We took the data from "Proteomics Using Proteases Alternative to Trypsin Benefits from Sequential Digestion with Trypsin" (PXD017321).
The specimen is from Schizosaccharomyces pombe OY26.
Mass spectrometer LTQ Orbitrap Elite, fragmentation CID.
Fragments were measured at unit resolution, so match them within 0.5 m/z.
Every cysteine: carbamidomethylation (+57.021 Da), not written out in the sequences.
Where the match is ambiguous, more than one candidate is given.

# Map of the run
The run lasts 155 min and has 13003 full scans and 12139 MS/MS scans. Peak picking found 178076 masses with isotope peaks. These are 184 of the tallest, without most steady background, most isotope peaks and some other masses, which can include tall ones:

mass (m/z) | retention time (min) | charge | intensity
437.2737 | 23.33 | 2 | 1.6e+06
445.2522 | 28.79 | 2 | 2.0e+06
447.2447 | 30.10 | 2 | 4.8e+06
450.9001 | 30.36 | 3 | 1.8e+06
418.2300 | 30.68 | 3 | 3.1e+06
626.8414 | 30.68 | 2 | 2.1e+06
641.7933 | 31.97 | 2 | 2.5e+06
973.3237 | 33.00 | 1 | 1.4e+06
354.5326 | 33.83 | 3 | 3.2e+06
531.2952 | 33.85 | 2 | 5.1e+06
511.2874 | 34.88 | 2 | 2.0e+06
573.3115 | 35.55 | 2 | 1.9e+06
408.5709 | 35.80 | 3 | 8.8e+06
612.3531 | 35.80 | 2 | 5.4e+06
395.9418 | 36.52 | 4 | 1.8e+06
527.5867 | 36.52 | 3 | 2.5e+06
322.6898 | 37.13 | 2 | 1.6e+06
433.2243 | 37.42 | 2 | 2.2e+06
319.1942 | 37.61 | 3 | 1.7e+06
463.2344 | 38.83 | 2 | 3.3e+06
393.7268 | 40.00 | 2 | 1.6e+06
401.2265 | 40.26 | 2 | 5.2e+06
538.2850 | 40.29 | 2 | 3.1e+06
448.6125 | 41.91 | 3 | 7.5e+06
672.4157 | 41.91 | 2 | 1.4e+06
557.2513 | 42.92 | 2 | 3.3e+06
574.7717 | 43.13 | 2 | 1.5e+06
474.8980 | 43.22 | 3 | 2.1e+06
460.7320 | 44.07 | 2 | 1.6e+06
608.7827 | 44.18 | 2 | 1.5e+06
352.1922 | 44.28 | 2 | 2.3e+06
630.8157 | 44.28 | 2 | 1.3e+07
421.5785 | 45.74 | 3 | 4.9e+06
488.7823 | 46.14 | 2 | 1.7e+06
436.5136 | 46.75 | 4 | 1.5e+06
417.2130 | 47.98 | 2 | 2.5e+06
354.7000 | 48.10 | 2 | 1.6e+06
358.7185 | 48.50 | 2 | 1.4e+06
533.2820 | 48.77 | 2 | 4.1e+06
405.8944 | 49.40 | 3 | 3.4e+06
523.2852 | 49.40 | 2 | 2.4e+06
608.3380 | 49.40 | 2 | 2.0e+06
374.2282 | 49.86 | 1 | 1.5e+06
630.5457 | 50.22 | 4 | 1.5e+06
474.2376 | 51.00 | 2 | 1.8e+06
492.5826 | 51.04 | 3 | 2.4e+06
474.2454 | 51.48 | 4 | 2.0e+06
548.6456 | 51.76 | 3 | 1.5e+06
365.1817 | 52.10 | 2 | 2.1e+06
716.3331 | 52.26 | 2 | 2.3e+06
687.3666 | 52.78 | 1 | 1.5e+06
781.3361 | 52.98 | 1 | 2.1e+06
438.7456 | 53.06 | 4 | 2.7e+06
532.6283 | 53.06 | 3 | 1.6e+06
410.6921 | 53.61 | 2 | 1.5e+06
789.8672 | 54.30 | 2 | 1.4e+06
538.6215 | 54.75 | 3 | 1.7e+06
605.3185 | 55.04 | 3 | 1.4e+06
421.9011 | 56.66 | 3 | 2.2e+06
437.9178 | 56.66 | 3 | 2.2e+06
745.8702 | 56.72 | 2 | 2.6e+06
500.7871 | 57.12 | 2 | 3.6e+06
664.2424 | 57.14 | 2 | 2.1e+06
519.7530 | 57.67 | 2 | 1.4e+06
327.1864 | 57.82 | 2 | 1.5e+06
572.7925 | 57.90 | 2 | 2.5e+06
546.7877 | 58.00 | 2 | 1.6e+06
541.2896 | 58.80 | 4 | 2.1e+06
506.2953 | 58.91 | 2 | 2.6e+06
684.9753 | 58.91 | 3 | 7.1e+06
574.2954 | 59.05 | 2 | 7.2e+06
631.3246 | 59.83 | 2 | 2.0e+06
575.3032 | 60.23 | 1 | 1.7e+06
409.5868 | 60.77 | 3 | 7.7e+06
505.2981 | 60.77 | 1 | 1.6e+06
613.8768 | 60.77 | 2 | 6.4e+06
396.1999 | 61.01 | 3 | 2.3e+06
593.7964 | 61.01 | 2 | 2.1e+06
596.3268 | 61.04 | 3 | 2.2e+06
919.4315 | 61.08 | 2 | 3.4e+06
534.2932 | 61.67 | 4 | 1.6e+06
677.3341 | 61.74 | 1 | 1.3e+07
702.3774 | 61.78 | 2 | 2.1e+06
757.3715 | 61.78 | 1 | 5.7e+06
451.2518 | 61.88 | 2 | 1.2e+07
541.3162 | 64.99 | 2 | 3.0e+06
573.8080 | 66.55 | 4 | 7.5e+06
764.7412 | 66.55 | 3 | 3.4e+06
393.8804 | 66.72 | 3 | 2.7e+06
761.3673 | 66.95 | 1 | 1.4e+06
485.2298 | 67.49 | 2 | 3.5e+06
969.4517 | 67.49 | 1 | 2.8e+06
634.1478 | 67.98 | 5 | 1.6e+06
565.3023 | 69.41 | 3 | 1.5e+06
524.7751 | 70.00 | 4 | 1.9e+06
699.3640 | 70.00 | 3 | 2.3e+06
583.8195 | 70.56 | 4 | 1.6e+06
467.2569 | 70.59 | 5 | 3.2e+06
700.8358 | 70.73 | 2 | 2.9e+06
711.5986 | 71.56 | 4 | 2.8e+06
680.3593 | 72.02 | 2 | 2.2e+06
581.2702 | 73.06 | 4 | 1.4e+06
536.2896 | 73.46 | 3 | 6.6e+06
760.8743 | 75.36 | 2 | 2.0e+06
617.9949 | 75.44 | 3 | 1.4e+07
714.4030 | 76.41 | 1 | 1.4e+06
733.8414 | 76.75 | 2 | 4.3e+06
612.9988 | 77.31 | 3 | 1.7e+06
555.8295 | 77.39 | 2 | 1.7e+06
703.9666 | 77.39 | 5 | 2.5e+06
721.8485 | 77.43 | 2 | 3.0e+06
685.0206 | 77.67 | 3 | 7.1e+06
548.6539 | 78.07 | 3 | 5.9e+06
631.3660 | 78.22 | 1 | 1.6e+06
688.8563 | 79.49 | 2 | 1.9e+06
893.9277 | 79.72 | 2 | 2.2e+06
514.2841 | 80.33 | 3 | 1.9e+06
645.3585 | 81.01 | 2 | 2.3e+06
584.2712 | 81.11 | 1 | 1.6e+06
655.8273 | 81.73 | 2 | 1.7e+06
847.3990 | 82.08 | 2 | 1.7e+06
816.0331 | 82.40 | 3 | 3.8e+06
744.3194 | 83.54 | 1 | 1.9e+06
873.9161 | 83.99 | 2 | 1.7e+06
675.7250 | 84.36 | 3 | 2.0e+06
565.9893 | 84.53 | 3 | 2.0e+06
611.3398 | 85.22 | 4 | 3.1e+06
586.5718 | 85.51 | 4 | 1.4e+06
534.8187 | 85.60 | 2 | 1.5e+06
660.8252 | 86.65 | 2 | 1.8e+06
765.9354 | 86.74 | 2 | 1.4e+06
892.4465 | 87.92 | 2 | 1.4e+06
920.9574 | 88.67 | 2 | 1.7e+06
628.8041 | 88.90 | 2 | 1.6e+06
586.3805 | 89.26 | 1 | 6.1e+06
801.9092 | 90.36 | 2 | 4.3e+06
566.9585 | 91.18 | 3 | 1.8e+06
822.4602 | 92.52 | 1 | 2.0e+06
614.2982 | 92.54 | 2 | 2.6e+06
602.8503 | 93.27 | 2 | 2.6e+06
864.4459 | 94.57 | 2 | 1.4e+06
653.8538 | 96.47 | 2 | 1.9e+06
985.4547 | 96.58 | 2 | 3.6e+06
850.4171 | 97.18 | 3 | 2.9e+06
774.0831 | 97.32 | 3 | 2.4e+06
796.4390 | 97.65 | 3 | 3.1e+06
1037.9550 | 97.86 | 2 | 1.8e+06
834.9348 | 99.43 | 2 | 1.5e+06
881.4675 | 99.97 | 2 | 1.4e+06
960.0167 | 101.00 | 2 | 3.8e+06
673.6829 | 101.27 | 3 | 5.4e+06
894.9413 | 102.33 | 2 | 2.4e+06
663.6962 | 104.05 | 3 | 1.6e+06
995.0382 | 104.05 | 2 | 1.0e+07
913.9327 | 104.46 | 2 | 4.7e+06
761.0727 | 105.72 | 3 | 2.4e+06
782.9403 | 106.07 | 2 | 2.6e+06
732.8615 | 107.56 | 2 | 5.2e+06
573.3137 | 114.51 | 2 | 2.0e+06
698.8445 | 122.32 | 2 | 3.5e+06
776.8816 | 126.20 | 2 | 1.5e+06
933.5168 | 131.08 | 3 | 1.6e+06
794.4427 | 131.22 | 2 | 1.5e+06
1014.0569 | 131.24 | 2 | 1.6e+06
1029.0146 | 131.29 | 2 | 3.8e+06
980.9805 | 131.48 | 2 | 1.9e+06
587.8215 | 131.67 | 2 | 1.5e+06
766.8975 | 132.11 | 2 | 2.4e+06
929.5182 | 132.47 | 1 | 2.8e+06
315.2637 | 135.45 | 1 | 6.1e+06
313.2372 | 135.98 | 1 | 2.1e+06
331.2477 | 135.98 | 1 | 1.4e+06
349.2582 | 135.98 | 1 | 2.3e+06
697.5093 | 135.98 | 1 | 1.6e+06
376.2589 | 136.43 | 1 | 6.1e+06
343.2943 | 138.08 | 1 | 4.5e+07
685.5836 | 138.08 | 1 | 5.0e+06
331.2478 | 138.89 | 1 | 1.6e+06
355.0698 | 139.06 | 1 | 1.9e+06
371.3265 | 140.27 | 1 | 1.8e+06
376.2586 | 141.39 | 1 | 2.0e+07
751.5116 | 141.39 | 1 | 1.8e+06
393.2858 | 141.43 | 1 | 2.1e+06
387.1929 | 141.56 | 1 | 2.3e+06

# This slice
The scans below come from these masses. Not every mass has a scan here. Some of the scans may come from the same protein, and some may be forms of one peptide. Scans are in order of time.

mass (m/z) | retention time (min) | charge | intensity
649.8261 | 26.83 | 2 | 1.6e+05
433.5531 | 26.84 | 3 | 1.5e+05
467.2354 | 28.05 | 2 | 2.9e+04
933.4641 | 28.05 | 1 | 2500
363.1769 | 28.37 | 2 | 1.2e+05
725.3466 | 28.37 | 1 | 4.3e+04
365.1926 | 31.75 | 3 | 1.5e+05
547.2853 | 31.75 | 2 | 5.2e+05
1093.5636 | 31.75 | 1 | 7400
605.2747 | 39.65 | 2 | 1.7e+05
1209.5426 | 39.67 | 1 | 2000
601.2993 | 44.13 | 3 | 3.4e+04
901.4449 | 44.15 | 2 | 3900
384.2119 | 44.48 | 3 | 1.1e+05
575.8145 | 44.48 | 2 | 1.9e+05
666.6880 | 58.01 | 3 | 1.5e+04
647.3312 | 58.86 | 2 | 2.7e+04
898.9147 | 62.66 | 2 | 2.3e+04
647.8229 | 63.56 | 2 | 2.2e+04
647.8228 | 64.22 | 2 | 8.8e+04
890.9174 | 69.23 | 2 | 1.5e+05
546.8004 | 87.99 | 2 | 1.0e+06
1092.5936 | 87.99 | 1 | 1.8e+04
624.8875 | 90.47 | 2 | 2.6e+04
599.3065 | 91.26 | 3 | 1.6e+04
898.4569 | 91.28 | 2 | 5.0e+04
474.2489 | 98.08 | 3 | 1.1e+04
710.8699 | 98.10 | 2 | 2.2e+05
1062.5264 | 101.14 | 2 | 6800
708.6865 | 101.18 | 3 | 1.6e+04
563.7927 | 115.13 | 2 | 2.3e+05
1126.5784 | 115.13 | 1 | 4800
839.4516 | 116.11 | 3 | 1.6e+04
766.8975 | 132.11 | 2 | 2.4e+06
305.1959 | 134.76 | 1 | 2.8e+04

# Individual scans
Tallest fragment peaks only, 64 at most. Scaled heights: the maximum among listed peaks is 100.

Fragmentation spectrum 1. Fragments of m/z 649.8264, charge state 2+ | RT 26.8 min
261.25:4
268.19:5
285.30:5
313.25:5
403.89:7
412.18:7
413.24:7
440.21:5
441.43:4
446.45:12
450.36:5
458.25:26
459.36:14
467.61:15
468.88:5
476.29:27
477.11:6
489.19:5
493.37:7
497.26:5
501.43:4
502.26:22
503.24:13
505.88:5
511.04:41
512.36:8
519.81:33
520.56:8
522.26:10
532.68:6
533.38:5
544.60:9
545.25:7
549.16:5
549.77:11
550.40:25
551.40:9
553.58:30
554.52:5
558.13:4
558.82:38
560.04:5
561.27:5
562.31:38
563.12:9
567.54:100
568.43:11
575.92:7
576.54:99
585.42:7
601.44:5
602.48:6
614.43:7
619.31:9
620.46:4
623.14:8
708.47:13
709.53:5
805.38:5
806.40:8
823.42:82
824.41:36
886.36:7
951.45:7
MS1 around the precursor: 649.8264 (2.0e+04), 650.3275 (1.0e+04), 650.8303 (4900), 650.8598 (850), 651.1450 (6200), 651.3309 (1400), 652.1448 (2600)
Possible identities: {"KRQHSADQSLE": "confident, 99%"}
From: Checkpoint signal transducer rad24 (rad24, P42656)
Ions assigned: {"y2": 261.25, "b2-NH3": 268.19, "b2": 285.30, "b3": 413.24, "y4-H2O": 458.25, "y4": 476.29, "y4 13C": 477.11, "b9^2": 519.81, "a4": 522.26, "b4-NH3": 533.38, "b4": 550.40, "b4 13C": 551.40, "b10^2": 576.54, "b5-H2O": 619.31, "b6": 708.47, "b6 13C": 709.53, "b7-H2O": 805.38, "b7-NH3": 806.40, "b7": 823.42, "b7 13C": 824.41, "y8": 886.36, "b8": 951.45}

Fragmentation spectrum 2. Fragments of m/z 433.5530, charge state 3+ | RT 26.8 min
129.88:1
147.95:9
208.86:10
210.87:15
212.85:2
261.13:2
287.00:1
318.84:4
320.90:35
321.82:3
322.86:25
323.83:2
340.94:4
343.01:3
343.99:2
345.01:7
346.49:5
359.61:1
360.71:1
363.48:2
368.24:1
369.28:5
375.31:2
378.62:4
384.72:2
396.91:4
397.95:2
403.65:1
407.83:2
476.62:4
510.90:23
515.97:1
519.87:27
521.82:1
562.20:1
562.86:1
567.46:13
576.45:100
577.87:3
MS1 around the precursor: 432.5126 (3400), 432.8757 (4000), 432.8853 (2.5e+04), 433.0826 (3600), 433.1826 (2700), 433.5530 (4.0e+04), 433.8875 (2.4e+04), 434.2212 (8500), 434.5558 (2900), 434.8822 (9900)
The same neutral mass as scan 1, at another charge and at about the same time. Shared peaks include scan 1's b9^2, b10^2 and y2.
Possible identities: {"KRQHSADQSLE": "probable, 90%"}
From: Checkpoint signal transducer rad24 (rad24, P42656)
Ions assigned: {"y1": 147.95, "y2": 261.13, "y6-H2O^2": 322.86, "b9-H2O^2": 510.90, "b9^2": 519.87, "b10-H2O^2": 567.46, "b10^2": 576.45}

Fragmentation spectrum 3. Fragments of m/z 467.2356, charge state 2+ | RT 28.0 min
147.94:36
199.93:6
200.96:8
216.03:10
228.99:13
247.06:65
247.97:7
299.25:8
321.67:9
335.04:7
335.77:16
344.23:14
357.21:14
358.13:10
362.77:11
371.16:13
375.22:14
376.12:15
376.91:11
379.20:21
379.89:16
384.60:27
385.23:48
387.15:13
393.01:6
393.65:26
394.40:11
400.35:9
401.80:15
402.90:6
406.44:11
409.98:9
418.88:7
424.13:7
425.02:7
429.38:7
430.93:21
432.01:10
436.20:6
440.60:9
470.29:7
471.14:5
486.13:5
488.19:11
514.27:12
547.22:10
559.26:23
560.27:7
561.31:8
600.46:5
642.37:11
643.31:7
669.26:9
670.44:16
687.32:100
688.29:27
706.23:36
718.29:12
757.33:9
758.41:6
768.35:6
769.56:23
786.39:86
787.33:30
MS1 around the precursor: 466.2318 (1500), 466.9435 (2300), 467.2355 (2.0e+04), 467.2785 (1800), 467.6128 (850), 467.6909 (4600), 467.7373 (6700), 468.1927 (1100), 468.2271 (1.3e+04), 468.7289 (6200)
Possible identities: {"SKGNTAQVE": "confident, 99%"}
From: Checkpoint signal transducer rad24 (rad24, P42656)
Ions assigned: {"y1": 147.94, "b2": 216.03, "y2": 247.06, "y3": 375.22, "b4": 387.15, "b5-H2O": 470.29, "b5": 488.19, "y5": 547.22, "b6": 559.26, "b6 13C": 560.27, "b7-H2O": 669.26, "b7": 687.32, "b7 13C": 688.29, "y7": 718.29, "b8-H2O": 768.35, "b8": 786.39, "b8 13C": 787.33}

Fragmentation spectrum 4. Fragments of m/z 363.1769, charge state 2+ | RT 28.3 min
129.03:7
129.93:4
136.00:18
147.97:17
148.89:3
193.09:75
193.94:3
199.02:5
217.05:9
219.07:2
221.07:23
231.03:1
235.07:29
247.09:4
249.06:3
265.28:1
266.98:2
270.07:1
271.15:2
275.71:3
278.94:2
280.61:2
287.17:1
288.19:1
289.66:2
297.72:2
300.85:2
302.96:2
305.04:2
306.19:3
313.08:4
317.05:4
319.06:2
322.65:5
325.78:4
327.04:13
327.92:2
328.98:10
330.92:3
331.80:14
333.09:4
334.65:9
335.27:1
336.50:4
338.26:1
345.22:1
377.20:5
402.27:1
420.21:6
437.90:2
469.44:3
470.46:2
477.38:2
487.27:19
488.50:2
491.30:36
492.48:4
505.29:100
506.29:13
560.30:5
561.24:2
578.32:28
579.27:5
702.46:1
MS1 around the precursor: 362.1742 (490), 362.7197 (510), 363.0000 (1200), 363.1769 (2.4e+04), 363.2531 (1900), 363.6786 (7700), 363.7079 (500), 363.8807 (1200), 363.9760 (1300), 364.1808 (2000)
Possible identities: {"GYKAASE": "confident, 99%"}
From: Checkpoint signal transducer rad24 (rad24, P42656)
Ions assigned: {"immonium Y": 136.00, "y1": 147.97, "a2": 193.09, "y2-H2O": 217.05, "b2": 221.07, "y2": 235.07, "y3": 306.19, "y6^2": 334.65, "y4": 377.20, "b4": 420.21, "y5-H2O": 487.27, "b5": 491.30, "b5 13C": 492.48, "y5": 505.29, "y5 13C": 506.29, "b6-H2O": 560.30, "b6": 578.32, "b6 13C": 579.27}

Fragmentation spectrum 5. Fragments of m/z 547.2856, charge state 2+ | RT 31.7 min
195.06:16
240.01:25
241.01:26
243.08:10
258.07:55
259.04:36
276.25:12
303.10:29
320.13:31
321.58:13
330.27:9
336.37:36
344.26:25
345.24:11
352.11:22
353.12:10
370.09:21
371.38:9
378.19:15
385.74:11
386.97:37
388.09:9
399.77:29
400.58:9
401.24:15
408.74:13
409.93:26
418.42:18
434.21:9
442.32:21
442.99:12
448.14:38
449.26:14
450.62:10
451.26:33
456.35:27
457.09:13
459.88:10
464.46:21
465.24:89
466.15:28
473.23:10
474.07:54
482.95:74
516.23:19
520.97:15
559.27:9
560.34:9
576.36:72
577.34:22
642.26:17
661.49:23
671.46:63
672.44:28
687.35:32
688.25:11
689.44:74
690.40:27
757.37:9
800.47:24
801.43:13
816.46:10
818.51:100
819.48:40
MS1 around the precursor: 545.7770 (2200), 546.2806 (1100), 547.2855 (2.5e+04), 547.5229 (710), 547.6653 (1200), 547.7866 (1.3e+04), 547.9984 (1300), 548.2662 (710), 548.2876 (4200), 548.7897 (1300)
Possible identities: {"YRQKIEQE": "confident, 99%"}
From: Checkpoint signal transducer rad24 (rad24, P42656)
Ions assigned: {"y2": 276.25, "b2-NH3": 303.10, "b2": 320.13, "b3": 448.14, "b3 13C": 449.26, "b4": 576.36, "b4 13C": 577.34, "b5-H2O": 671.46, "b5": 689.44, "b5 13C": 690.40, "y6-NH3": 757.37, "b6-H2O": 800.47, "b6": 818.51, "b6 13C": 819.48}

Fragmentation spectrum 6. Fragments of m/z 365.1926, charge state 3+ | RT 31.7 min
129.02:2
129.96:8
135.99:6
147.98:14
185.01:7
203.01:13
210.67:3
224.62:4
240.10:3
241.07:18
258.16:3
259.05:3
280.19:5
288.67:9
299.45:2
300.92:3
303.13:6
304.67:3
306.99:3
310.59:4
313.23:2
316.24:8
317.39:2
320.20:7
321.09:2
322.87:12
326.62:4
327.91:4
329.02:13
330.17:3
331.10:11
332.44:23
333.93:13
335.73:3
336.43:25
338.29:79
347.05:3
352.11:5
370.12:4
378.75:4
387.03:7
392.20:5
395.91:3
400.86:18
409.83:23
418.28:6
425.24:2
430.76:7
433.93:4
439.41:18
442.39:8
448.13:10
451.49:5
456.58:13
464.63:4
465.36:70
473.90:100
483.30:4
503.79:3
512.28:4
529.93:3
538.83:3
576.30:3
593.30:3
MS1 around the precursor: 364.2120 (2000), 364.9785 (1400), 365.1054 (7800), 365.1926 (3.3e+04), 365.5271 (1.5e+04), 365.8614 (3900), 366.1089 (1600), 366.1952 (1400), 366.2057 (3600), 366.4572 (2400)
The same neutral mass as scan 5, in a different charge state and at about the same time. The peaks in common include that scan's b2, b3 and b4.
Possible identities: {"YRQKIEQE": "confident, 99%"}
From: Checkpoint signal transducer rad24 (rad24, P42656)
Ions assigned: {"y1": 147.98, "b4^2": 288.67, "b7^3": 316.24, "b2": 320.20, "b5-H2O^2": 336.43, "b6-H2O^2": 400.86, "b6^2": 409.83, "b3": 448.13, "b7^2": 473.90, "b4": 576.30}

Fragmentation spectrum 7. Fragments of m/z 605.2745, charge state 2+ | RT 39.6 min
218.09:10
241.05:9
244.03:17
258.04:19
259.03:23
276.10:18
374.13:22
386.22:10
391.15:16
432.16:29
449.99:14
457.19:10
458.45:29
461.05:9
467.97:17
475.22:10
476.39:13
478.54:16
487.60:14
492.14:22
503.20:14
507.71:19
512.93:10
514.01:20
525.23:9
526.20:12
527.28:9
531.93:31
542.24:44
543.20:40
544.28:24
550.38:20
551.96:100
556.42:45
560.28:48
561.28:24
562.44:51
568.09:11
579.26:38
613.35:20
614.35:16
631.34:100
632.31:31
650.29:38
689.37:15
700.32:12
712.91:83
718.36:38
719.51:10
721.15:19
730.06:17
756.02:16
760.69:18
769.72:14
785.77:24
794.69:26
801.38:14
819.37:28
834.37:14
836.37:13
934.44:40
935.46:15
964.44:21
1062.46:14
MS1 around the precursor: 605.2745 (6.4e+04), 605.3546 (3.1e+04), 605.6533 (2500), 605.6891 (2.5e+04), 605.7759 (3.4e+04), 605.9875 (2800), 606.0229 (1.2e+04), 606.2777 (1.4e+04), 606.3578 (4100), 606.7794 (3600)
Possible identities: {"NMKSVASTDQE": "confident, 99%"}
From: Checkpoint signal transducer rad24 (rad24, P42656)
Ions assigned: {"a2": 218.09, "y2": 276.10, "b3 or y3-NH3": 374.13, "y3": 391.15, "y4": 492.14, "b10^2": 531.93, "b5-H2O": 542.24, "b5": 560.28, "b5 13C": 561.28, "y5": 579.26, "b6-H2O": 613.35, "b6": 631.34, "b6 13C": 632.31, "y6": 650.29, "b7-H2O": 700.32, "b7": 718.36, "b7 13C": 719.51, "b8-H2O": 801.38, "b8": 819.37, "y8": 836.37, "b9": 934.44, "b9 13C": 935.46, "y9": 964.44, "b10": 1062.46}

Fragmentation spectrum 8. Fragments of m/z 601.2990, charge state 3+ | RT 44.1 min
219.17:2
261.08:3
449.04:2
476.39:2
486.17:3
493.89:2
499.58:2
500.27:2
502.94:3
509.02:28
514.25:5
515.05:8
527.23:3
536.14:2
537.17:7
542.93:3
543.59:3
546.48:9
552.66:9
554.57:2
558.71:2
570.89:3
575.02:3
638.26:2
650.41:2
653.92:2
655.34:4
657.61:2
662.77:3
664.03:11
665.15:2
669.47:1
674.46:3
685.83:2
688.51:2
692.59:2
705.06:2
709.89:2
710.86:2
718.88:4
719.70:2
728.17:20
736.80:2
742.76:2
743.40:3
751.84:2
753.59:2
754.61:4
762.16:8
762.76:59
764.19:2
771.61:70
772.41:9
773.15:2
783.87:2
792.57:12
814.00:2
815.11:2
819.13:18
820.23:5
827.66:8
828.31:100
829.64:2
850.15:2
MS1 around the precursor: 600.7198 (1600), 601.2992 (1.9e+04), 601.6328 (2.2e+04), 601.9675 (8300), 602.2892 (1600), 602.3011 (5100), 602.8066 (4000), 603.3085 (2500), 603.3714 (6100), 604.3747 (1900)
Possible identities: {"FAVGEKRQHSADQSLE": "confident, 99%"}
From: Checkpoint signal transducer rad24 (rad24, P42656)
Ions assigned: {"y2": 261.08, "y15-H2O^3 or b15-H2O^3": 546.48, "y15^3 or b15^3": 552.66, "b10^2": 570.89, "b12^2": 664.03, "b13^2": 728.17, "y13^2": 742.76, "b14-H2O^2 or b14-NH3^2": 762.76, "b14^2": 771.61, "y14^2": 792.57, "b15-H2O^2 or y15-H2O^2": 819.13, "y15^2 or b15^2": 828.31}

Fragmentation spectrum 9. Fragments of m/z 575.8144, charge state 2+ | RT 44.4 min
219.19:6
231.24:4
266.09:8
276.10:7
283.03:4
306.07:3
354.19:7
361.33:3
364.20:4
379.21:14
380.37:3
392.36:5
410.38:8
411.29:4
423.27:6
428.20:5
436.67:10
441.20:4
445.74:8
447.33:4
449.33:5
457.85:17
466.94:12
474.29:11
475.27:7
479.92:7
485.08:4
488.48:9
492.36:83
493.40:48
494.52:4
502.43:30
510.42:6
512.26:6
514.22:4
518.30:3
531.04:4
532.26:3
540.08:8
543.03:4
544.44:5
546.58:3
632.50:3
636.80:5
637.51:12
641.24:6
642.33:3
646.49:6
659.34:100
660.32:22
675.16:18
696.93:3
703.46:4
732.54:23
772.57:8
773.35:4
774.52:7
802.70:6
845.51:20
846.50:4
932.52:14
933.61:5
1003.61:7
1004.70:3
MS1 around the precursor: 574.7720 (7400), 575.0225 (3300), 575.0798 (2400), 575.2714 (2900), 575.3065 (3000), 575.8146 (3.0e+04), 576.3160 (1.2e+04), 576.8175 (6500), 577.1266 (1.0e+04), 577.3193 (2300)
Possible identities: {"KHLIPNAASAE": "confident, 99%"}
From: Checkpoint signal transducer rad24 (rad24, P42656)
Ions assigned: {"y2": 219.19, "y3": 306.07, "b3-H2O": 361.33, "b3": 379.21, "b3 13C": 380.37, "b9-H2O^2": 457.85, "b9^2": 466.94, "b4-H2O": 474.29, "b4": 492.36, "b10^2": 502.43, "y7-H2O": 641.24, "y7": 659.34, "y7 13C": 660.32, "b6": 703.46, "y8": 772.57, "b7": 774.52, "b8": 845.51, "b8 13C": 846.50, "b9": 932.52, "b9 13C": 933.61, "b10": 1003.61, "b10 13C": 1004.70}

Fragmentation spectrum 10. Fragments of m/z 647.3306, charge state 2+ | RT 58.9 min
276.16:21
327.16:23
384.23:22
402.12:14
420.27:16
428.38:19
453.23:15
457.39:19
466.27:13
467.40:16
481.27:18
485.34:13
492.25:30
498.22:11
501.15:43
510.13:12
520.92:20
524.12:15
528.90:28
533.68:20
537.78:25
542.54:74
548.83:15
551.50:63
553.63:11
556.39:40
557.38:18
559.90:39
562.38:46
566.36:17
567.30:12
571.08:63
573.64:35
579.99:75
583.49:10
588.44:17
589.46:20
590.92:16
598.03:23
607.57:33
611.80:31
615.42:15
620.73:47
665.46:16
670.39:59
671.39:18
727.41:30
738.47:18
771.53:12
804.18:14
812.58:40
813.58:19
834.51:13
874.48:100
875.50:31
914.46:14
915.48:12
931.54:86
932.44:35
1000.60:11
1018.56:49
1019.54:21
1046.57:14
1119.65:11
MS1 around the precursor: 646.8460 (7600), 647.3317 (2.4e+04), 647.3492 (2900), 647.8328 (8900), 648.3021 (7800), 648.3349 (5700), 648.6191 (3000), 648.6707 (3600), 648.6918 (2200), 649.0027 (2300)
Possible identities: {"ATVRGANGFGSTGV": "confident, 99%"}
From: Probable deoxyuridine 5'-triphosphate nucleotidohydrolase (SPAC644.05c, Q9P6Q5)
Ions assigned: {"y3": 276.16, "y5": 420.27, "b4": 428.38, "a5 or b10-H2O^2": 457.39, "b5-H2O": 467.40, "b5": 485.34, "b6": 556.39, "b6 13C": 557.38, "y6": 567.30, "y13^2": 611.80, "b7": 670.39, "b7 13C": 671.39, "b8": 727.41, "y8": 738.47, "b9": 874.48, "b9 13C": 875.50, "b10-NH3": 914.46, "b10": 931.54, "b10 13C": 932.44, "b11-H2O": 1000.60, "b11": 1018.56, "b11 13C": 1019.54, "b12": 1119.65}

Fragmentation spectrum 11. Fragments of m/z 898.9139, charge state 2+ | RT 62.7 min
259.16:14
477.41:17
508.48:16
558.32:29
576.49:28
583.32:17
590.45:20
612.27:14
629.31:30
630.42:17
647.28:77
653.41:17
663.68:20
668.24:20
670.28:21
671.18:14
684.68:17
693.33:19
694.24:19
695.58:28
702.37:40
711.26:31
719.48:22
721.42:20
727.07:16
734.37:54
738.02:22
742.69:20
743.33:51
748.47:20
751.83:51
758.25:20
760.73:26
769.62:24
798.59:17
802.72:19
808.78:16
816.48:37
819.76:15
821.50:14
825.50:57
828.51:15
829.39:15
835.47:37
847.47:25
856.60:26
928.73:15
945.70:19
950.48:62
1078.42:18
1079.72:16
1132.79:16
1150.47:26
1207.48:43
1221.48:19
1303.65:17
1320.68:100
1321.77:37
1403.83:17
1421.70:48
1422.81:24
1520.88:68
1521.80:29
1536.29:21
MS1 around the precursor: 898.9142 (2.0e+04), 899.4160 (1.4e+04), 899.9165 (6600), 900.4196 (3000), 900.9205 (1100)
Possible identities: {"NM(ox)KSVASTDQELTVEE": "confident, 99%"}
From: Checkpoint signal transducer rad24 (rad24, P42656)
Ions assigned: {"y2-H2O": 259.16, "y4 or b4": 477.41, "b5-H2O": 558.32, "y5": 590.45, "b6-H2O": 629.31, "b6": 647.28, "y6-NH3 or b13-H2O^2": 702.37, "y6": 719.48, "b7": 734.37, "b15^2": 825.50, "b8": 835.47, "y7": 847.47, "b9": 950.48, "b10": 1078.42, "y10": 1150.47, "b11": 1207.48, "y11": 1221.48, "b12-NH3 or y12-NH3": 1303.65, "y12": 1320.68, "y12 13C": 1321.77, "b13": 1421.70, "b13 13C": 1422.81, "b14": 1520.88, "b14 13C": 1521.80}

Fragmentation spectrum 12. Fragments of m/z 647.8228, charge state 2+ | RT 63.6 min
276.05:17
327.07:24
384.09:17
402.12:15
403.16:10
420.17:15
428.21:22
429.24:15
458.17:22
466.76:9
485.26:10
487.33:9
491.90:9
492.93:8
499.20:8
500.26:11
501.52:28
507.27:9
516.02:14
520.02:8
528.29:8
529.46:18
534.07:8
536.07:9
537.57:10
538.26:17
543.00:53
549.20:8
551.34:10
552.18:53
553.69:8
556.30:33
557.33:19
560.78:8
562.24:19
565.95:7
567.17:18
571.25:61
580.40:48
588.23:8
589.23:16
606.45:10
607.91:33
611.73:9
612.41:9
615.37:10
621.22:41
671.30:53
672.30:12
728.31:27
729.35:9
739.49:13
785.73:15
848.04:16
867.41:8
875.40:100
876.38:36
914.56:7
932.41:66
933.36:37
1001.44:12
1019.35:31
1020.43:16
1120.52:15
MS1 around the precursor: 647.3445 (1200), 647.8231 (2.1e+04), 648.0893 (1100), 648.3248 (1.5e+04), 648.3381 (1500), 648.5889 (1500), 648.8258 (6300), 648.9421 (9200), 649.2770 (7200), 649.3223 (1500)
Relative to scan 10, this peptide measures about 0.98 Da heavier. The peaks in common include that scan's b4, b5, b6, y3, y5 and y6.
Possible identities: {"ATVRGAN(deam)GFGSTGV": "confident, 98%"}
From: Probable deoxyuridine 5'-triphosphate nucleotidohydrolase (SPAC644.05c, Q9P6Q5)
Ions assigned: {"y3": 276.05, "y5-H2O": 402.12, "y5": 420.17, "b4": 428.21, "b5": 485.26, "a6": 528.29, "b6-H2O": 538.26, "y6-H2O": 549.20, "b6": 556.30, "y6": 567.17, "y13^2": 612.41, "b7": 671.30, "b7 13C": 672.30, "b8": 728.31, "b8 13C": 729.35, "y10": 867.41, "b9": 875.40, "b9 13C": 876.38, "b10-H2O": 914.56, "b10": 932.41, "b10 13C": 933.36, "b11-H2O": 1001.44, "b11": 1019.35, "b11 13C": 1020.43, "b12": 1120.52}

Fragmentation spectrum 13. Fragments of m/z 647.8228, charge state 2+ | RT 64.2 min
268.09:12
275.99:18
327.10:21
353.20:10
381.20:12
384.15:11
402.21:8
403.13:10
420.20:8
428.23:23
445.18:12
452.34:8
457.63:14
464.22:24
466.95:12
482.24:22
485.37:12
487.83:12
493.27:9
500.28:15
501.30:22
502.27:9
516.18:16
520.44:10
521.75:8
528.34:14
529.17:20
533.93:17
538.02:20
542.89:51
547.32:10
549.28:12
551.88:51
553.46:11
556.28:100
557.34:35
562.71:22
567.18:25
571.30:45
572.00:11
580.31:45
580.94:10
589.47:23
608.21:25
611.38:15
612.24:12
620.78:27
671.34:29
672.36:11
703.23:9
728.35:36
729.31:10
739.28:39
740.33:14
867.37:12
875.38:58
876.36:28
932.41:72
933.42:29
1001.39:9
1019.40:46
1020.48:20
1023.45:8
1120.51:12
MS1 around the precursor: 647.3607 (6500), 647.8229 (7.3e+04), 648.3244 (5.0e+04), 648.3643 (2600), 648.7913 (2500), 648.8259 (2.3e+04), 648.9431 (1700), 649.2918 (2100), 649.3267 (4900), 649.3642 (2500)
The same precursor as scan 12. Shared peaks include that scan's b9, b10, b11, b12, y3, y5, y6 and y10.
Possible identities: {"ATVRGAN(deam)GFGSTGV": "confident, 98%"}
From: Probable deoxyuridine 5'-triphosphate nucleotidohydrolase (SPAC644.05c, Q9P6Q5)
Ions assigned: {"y3": 275.99, "y5": 420.20, "b4": 428.23, "b5": 485.37, "a6": 528.34, "b6": 556.28, "b6 13C": 557.34, "y6": 567.18, "b7": 671.34, "b7 13C": 672.36, "b8": 728.35, "b8 13C": 729.31, "y8": 739.28, "y8 13C": 740.33, "y10": 867.37, "b9": 875.38, "b9 13C": 876.36, "b10": 932.41, "b10 13C": 933.42, "b11-H2O": 1001.39, "b11": 1019.40, "b11 13C": 1020.48, "y11": 1023.45, "b12": 1120.51}

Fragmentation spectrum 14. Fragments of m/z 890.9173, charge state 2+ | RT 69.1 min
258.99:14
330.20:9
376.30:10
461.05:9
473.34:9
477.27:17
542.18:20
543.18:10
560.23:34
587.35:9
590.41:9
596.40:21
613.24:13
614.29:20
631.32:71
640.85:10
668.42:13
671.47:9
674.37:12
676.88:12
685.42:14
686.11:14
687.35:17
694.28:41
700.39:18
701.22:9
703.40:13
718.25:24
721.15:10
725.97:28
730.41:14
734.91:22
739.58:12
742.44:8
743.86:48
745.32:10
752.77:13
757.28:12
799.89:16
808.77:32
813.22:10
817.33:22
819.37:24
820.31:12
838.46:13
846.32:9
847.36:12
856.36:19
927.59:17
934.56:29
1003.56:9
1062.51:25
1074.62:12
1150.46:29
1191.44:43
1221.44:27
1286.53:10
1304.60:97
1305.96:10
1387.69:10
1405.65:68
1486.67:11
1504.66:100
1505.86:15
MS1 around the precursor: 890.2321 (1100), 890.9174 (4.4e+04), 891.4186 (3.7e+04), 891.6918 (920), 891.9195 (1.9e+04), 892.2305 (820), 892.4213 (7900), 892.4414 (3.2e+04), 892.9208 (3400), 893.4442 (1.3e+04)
Compared with scan 11, this peptide measures about 15.99 Da lighter. The peaks in common include that scan's y5, y7, y10 and y11. Shifted by that mass: that scan's b6 to 631.32, b7 to 718.25, b8 to 819.37, b10 to 1062.51, b11 to 1191.44.
Possible identities: {"NMKSVASTDQELTVEE": "confident, 99%"}
From: Checkpoint signal transducer rad24 (rad24, P42656)
Ions assigned: {"b4": 461.05, "y4": 477.27, "b5-H2O": 542.18, "b5": 560.23, "y5": 590.41, "b11^2": 596.40, "b6-H2O": 613.24, "b6-NH3": 614.29, "b6": 631.32, "b7-H2O": 700.39, "b7": 718.25, "b14-H2O^2": 743.86, "b15^2": 817.33, "b8": 819.37, "b8 13C": 820.31, "y7": 847.36, "b10": 1062.51, "y10": 1150.46, "b11": 1191.44, "y11": 1221.44, "b12-H2O": 1286.53, "b12": 1304.60, "b13-H2O": 1387.69, "b13": 1405.65, "b14-H2O": 1486.67, "b14": 1504.66, "b14 13C": 1505.86}

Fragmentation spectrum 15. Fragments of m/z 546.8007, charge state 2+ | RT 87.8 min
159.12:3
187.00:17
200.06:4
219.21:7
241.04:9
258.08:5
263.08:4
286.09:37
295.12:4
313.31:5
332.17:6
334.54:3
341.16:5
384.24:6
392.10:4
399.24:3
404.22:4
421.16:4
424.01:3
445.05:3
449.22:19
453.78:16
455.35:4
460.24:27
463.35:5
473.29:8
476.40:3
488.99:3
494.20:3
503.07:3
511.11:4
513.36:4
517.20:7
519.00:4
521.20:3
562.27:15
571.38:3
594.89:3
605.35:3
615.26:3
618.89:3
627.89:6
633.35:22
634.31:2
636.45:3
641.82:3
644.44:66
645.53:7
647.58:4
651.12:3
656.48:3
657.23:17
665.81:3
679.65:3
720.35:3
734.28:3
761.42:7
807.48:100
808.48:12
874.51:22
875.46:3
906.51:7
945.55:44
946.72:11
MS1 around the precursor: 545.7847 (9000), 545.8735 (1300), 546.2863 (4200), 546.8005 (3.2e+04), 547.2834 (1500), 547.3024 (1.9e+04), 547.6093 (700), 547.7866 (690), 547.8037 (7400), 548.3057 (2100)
Possible identities: {"DAVYLAKLAE": "confident, 99%"}
From: Checkpoint signal transducer rad24 (rad24, P42656)
Ions assigned: {"a2": 159.12, "b2": 187.00, "y2": 219.21, "a3": 258.08, "b3": 286.09, "y3": 332.17, "y7^2": 404.22, "a4": 421.16, "b4": 449.22, "y8^2": 453.78, "y4": 460.24, "b9^2": 473.29, "y5-H2O": 513.36, "b5": 562.27, "a6": 605.35, "b6-H2O": 615.26, "b6": 633.35, "b6 13C": 634.31, "y6": 644.44, "y6 13C": 645.53, "b7": 761.42, "y7": 807.48, "y7 13C": 808.48, "b8": 874.51, "b8 13C": 875.46, "y8": 906.51, "b9": 945.55, "b9 13C": 946.72}

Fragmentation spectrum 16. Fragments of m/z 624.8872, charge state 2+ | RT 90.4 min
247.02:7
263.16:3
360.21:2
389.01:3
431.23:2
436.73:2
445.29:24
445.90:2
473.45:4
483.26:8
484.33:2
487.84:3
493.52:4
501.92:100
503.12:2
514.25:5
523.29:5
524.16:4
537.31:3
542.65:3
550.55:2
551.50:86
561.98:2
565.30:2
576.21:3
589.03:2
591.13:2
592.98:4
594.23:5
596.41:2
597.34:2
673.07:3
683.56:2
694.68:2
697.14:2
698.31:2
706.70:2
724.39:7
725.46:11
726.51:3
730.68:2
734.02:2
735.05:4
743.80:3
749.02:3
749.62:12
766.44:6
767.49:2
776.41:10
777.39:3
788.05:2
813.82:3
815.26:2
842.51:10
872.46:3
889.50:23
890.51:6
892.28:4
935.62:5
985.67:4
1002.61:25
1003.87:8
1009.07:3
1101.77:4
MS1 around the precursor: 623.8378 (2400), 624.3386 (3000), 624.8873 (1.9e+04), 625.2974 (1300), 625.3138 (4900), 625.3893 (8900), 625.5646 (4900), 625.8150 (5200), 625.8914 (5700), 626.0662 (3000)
Possible identities: {"RIVNPPVILVE": "confident, 99%"}
From: Probable deoxyuridine 5'-triphosphate nucleotidohydrolase (SPAC644.05c, Q9P6Q5)
Ions assigned: {"y2": 247.02, "y3": 360.21, "b8^2": 445.29, "b4": 483.26, "b4 13C": 484.33, "b9^2": 501.92, "b10^2": 551.50, "y7": 766.44, "y7 13C": 767.49, "b7": 776.41, "b7 13C": 777.39, "b8-NH3": 872.46, "b8": 889.50, "b8 13C": 890.51, "b9-NH3": 985.67, "b9": 1002.61, "b10": 1101.77}

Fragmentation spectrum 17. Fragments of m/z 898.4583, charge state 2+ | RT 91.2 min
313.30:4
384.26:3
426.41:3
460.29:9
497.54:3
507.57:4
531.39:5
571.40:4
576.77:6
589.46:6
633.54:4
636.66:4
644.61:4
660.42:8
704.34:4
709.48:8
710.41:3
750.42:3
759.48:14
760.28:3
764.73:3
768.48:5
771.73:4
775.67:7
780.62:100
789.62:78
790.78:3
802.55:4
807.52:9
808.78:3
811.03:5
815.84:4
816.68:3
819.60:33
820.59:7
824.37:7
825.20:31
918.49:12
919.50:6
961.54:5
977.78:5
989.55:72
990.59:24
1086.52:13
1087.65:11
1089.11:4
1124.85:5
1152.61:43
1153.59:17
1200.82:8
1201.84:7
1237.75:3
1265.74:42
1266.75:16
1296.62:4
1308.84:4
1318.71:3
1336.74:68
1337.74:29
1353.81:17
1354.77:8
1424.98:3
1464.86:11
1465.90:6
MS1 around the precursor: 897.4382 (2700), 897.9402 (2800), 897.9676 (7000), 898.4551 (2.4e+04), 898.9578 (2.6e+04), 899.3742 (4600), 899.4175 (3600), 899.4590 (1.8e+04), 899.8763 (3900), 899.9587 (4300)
Relative to scan 15, this peptide measures about 703.32 Da heavier. Shared peaks include scan 15's y4, y6 and y7. Shifted by that mass: that scan's b3 to 989.55 (b9 here), b4 to 1152.61 (b10 here), b5 to 1265.74 (b11 here), b6 to 1336.74 (b12 here).
Possible identities: {"(ac)-STTSREDAVYLAKLAE": "confident, 99%"}
From: Checkpoint signal transducer rad24 (rad24, P42656)
Ions assigned: {"y4": 460.29, "y5": 531.39, "y6": 644.61, "b6": 704.34, "b14-H2O^2": 780.62, "b14^2": 789.62, "b7-NH3": 802.55, "y7": 807.52, "b7": 819.60, "b7 13C": 820.59, "b15^2 or y15-H2O^2": 825.20, "a9": 961.54, "y9": 977.78, "b9": 989.55, "b9 13C": 990.59, "b10": 1152.61, "b10 13C": 1153.59, "a11": 1237.75, "b11": 1265.74, "b11 13C": 1266.75, "b12-H2O": 1318.71, "b12": 1336.74, "b12 13C": 1337.74, "y13 or b13": 1464.86}

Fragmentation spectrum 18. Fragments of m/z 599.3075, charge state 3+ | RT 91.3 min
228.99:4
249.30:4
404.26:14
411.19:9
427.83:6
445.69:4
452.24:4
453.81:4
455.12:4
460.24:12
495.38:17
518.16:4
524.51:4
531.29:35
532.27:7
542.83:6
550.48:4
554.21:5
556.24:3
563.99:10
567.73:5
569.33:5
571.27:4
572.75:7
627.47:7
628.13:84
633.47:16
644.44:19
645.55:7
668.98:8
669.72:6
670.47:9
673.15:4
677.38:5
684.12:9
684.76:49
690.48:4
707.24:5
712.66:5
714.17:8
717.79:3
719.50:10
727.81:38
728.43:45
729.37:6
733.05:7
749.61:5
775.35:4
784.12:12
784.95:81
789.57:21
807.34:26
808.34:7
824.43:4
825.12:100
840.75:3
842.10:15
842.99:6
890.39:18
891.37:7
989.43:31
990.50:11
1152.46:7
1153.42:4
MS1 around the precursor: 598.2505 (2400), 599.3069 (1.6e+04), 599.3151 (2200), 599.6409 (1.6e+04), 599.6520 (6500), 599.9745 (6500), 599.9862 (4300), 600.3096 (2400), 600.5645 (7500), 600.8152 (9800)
The same neutral mass as scan 17, at another charge and at about the same time. Shared peaks include that scan's b9, b10, b14^2, y4, y5, y6 and y7.
Possible identities: {"(ac)-STTSREDAVYLAKLAE": "confident, 99%"}
From: Checkpoint signal transducer rad24 (rad24, P42656)
Ions assigned: {"y7^2": 404.26, "b8^2": 445.69, "y8^2": 453.81, "y4": 460.24, "b9^2": 495.38, "y5": 531.29, "y5 13C": 532.27, "b11^2": 633.47, "y6": 644.44, "y6 13C": 645.55, "b12^2": 668.98, "b14^2": 789.57, "y7": 807.34, "y7 13C": 808.34, "b15^2": 825.12, "b8": 890.39, "b8 13C": 891.37, "b9": 989.43, "b9 13C": 990.50, "b10": 1152.46, "b10 13C": 1153.42}

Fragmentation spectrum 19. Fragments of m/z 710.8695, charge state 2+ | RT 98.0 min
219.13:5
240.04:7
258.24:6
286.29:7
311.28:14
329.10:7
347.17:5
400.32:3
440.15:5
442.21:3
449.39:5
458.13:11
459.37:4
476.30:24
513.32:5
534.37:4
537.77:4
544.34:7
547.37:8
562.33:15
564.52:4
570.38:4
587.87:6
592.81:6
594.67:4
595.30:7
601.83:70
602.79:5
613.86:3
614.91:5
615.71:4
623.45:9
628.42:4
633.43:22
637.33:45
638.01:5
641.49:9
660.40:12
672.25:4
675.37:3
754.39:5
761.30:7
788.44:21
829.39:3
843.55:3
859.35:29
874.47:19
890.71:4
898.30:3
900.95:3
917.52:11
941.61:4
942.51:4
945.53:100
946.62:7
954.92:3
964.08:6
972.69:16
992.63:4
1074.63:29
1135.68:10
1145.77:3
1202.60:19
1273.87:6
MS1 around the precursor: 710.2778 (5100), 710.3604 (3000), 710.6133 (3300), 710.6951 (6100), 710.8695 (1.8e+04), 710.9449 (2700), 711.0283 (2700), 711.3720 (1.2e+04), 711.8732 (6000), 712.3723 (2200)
Relative to scan 15, this peptide measures about 328.14 Da heavier. The peaks in common include scan 15's b3, b4, b5, b6, b7, b8, b9 and y2. Shifted by that mass, divided by the ion's charge: that scan's b9^2 to 637.33 (b12^2 here), y3 to 660.40 (y6 here), y4 to 788.44 (y7 here), y6 to 972.69 (y9 here), y7 to 1135.68 (y10 here).
Possible identities: {"DAVYLAKLAEQAE": "confident, 99%"}
From: Checkpoint signal transducer rad24 (rad24, P42656)
Ions assigned: {"y2": 219.13, "a3": 258.24, "b3": 286.29, "y3-H2O": 329.10, "y3": 347.17, "b4": 449.39, "y4-H2O": 458.13, "y4": 476.30, "a5": 534.37, "b5-H2O": 544.34, "y5": 547.37, "b5": 562.33, "b11^2": 601.83, "b6": 633.43, "b12^2": 637.33, "y6": 660.40, "b7": 761.30, "y7": 788.44, "y8": 859.35, "b8": 874.47, "a9": 917.52, "b9": 945.53, "b9 13C": 946.62, "y9": 972.69, "b10": 1074.63, "y10": 1135.68, "b11": 1202.60, "b12": 1273.87}

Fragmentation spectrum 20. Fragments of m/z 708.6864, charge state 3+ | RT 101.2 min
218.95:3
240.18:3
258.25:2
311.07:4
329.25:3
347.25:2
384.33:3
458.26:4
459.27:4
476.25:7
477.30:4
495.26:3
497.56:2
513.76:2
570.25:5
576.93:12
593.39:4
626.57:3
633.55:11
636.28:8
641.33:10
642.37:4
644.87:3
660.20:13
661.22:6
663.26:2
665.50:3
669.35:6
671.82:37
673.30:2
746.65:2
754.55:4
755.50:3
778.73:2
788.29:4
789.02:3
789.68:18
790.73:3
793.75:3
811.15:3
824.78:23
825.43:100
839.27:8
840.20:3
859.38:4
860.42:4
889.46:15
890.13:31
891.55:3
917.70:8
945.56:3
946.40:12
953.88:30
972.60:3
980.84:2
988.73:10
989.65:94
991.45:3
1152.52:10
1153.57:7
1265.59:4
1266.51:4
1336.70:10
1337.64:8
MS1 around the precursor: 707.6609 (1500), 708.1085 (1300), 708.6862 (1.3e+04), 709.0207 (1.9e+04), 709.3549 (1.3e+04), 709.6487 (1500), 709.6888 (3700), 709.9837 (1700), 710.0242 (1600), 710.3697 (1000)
Against scan 17, this peptide measures about 328.14 Da heavier. The peaks in common include scan 17's b10, b11, b12 and b14^2. Moved by the same mass: that scan's y4 to 788.29 (y7 here), y5 to 859.38 (y8 here), y6 to 972.60 (y9 here).
Possible identities: {"(ac)-STTSREDAVYLAKLAEQAE": "confident, 99%"}
From: Checkpoint signal transducer rad24 (rad24, P42656)
Ions assigned: {"y3-H2O": 329.25, "y3": 347.25, "y4-H2O": 458.26, "y4-NH3": 459.27, "y4": 476.25, "b9^2": 495.26, "b10^2": 576.93, "b11^2": 633.55, "y7": 788.29, "b14^2": 789.68, "b15^2": 825.43, "y8": 859.38, "b16^2": 889.46, "b17^2": 953.88, "y9": 972.60, "b18^2 or y18-H2O^2": 988.73, "b10": 1152.52, "b10 13C": 1153.57, "b11": 1265.59, "b12": 1336.70, "b12 13C": 1337.64}

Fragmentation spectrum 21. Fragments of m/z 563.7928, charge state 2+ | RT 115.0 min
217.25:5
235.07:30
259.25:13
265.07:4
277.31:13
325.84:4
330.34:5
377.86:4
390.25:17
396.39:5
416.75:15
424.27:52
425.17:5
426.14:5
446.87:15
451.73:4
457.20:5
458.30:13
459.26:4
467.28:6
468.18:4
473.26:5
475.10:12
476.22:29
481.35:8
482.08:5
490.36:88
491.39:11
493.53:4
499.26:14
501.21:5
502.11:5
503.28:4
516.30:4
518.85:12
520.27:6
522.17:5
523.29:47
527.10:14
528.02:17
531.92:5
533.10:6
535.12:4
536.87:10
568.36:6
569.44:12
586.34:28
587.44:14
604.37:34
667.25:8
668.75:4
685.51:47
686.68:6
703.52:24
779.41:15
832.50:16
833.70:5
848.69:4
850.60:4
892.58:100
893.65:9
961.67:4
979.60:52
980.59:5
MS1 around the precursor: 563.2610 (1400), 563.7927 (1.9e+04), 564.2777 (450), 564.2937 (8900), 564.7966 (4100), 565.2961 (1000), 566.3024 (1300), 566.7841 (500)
Possible identities: {"(ac)-SFFVQKLSE": "confident, 99%"}
From: Probable deoxyuridine 5'-triphosphate nucleotidohydrolase (SPAC644.05c, Q9P6Q5)
Ions assigned: {"y2": 235.07, "b2-H2O": 259.25, "b2": 277.31, "b6^2": 390.25, "a3": 396.39, "y7-H2O^2": 416.75, "b3": 424.27, "b3 13C": 425.17, "b7^2": 446.87, "y4-H2O": 458.30, "y4": 476.22, "b8^2 or y8-H2O^2": 490.36, "y8^2": 499.26, "b4": 523.29, "y5-H2O": 586.34, "y5-H2O 13C": 587.44, "y5": 604.37, "y6": 703.52, "b6": 779.41, "y7-H2O": 832.50, "y7": 850.60, "b7": 892.58, "b7 13C": 893.65, "b8": 979.60}

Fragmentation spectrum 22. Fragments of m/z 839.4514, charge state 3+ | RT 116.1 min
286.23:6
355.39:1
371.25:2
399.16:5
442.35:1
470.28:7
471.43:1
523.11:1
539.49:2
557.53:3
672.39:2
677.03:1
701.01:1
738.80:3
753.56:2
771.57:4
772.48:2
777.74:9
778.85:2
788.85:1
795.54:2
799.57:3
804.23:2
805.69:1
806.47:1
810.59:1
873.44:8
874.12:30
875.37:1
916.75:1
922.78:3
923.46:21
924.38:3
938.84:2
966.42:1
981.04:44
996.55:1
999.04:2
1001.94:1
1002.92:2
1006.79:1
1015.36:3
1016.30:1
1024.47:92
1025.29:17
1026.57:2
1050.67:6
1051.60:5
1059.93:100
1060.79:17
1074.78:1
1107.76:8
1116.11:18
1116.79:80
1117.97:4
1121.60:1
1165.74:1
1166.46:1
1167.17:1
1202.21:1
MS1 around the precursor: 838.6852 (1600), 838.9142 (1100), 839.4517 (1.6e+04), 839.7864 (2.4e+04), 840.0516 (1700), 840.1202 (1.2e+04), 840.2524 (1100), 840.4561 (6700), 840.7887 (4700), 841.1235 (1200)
Possible identities: {"DAVLASDVPILLTNFRAKSPYEP": "probable, 90%"}
From: Uncharacterized peptidase C18A7.01 (SPBC18A7.01, Q9UUD8)
Ions assigned: {"b3": 286.23, "b4": 399.16, "b5": 470.28, "b5 13C": 471.43, "b6": 557.53, "b7": 672.39, "b8-H2O": 753.56, "b8": 771.57, "b8 13C": 772.48, "y21^3": 777.74, "y15^2": 873.44, "y16^2": 923.46, "y18^2": 1024.47, "y19-H2O^2": 1050.67, "y19^2": 1059.93, "y20^2": 1116.11}

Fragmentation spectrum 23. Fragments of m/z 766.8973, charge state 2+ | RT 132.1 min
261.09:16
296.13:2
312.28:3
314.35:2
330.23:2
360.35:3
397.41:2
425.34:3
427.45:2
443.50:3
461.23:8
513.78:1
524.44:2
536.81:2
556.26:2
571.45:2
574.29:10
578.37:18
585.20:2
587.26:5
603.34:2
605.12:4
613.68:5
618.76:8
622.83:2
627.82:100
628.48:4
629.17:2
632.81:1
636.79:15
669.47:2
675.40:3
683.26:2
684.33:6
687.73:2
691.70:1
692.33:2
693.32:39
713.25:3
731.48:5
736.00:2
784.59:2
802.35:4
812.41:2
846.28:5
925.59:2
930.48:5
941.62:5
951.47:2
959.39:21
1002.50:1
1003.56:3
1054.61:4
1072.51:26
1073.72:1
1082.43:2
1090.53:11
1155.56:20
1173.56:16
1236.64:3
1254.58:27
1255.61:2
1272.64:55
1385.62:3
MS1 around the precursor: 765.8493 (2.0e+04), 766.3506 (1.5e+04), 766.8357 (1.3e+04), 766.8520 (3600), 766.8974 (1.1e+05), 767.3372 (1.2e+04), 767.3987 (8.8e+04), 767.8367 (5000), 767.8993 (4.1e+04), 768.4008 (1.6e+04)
Possible identities: {"LDTICQDILTVLE": "confident, 99%"}
From: Checkpoint signal transducer rad24 (rad24, P42656)
Ions assigned: {"y2": 261.09, "b3": 330.23, "y3": 360.35, "b4-H2O": 425.34, "y4": 461.23, "y5-H2O": 556.26, "y5": 574.29, "b5-H2O": 585.20, "b5": 603.34, "y6-H2O": 669.47, "b6-H2O": 713.25, "y7": 802.35, "b7": 846.28, "y8": 930.48, "b8": 959.39, "b9-H2O": 1054.61, "b9": 1072.51, "y9": 1090.53, "b10-H2O": 1155.56, "b10": 1173.56, "b11-H2O": 1254.58, "b11": 1272.64, "b12": 1385.62}

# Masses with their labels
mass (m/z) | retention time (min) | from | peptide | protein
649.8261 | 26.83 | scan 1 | KRQHSADQSLE | rad24
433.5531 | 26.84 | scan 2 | KRQHSADQSLE | rad24
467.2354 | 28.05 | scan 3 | SKGNTAQVE | rad24
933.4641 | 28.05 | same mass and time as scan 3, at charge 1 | SKGNTAQVE | rad24
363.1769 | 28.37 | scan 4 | GYKAASE | rad24
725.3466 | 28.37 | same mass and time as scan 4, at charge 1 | GYKAASE | rad24
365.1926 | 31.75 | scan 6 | YRQKIEQE | rad24
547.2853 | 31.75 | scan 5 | YRQKIEQE | rad24
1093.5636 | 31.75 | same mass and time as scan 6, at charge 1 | YRQKIEQE | rad24
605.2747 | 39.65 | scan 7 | NMKSVASTDQE | rad24
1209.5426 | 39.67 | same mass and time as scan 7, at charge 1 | NMKSVASTDQE | rad24
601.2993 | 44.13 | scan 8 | FAVGEKRQHSADQSLE | rad24
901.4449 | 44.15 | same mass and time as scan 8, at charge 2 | FAVGEKRQHSADQSLE | rad24
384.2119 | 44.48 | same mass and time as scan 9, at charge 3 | KHLIPNAASAE | rad24
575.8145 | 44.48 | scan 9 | KHLIPNAASAE | rad24
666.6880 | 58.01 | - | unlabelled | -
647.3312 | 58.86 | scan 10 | ATVRGANGFGSTGV | SPAC644.05c
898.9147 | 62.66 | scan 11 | NM(ox)KSVASTDQELTVEE | rad24
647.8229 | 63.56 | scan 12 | ATVRGAN(deam)GFGSTGV | SPAC644.05c
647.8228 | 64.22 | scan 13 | ATVRGAN(deam)GFGSTGV | SPAC644.05c
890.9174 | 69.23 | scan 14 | NMKSVASTDQELTVEE | rad24
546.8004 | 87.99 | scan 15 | DAVYLAKLAE | rad24
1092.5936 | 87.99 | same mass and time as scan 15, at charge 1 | DAVYLAKLAE | rad24
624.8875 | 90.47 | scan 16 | RIVNPPVILVE | SPAC644.05c
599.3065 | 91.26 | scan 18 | (ac)-STTSREDAVYLAKLAE | rad24
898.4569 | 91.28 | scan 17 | (ac)-STTSREDAVYLAKLAE | rad24
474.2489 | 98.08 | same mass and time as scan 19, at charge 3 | DAVYLAKLAEQAE | rad24
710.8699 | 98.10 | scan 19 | DAVYLAKLAEQAE | rad24
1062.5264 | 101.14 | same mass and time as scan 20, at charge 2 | (ac)-STTSREDAVYLAKLAEQAE | rad24
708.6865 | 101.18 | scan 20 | (ac)-STTSREDAVYLAKLAEQAE | rad24
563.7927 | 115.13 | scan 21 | (ac)-SFFVQKLSE | SPAC644.05c
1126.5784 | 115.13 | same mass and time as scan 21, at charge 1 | (ac)-SFFVQKLSE | SPAC644.05c
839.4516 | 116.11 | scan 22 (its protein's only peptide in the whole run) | DAVLASDVPILLTNFRAKSPYEP | SPBC18A7.01 (rests on one peptide)
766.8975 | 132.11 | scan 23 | LDTICQDILTVLE | rad24
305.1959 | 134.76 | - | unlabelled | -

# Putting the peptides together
- Scans 1, 2, 3, 4, 5, 6, 7, 8, 9, 11, 14, 15, 17, 18, 19, 20 and 23: 13 peptides of Checkpoint signal transducer rad24 (rad24, P42656). These scans cover residues 2-20, 28-43, 74-82, 87-118 and 137-159 of its 270 residues.
- Scans 10, 12, 13, 16 and 21: 3 peptides of Probable deoxyuridine 5'-triphosphate nucleotidohydrolase (SPAC644.05c, Q9P6Q5). These scans cover residues 2-10, 113-123 and 127-140 of its 140 residues.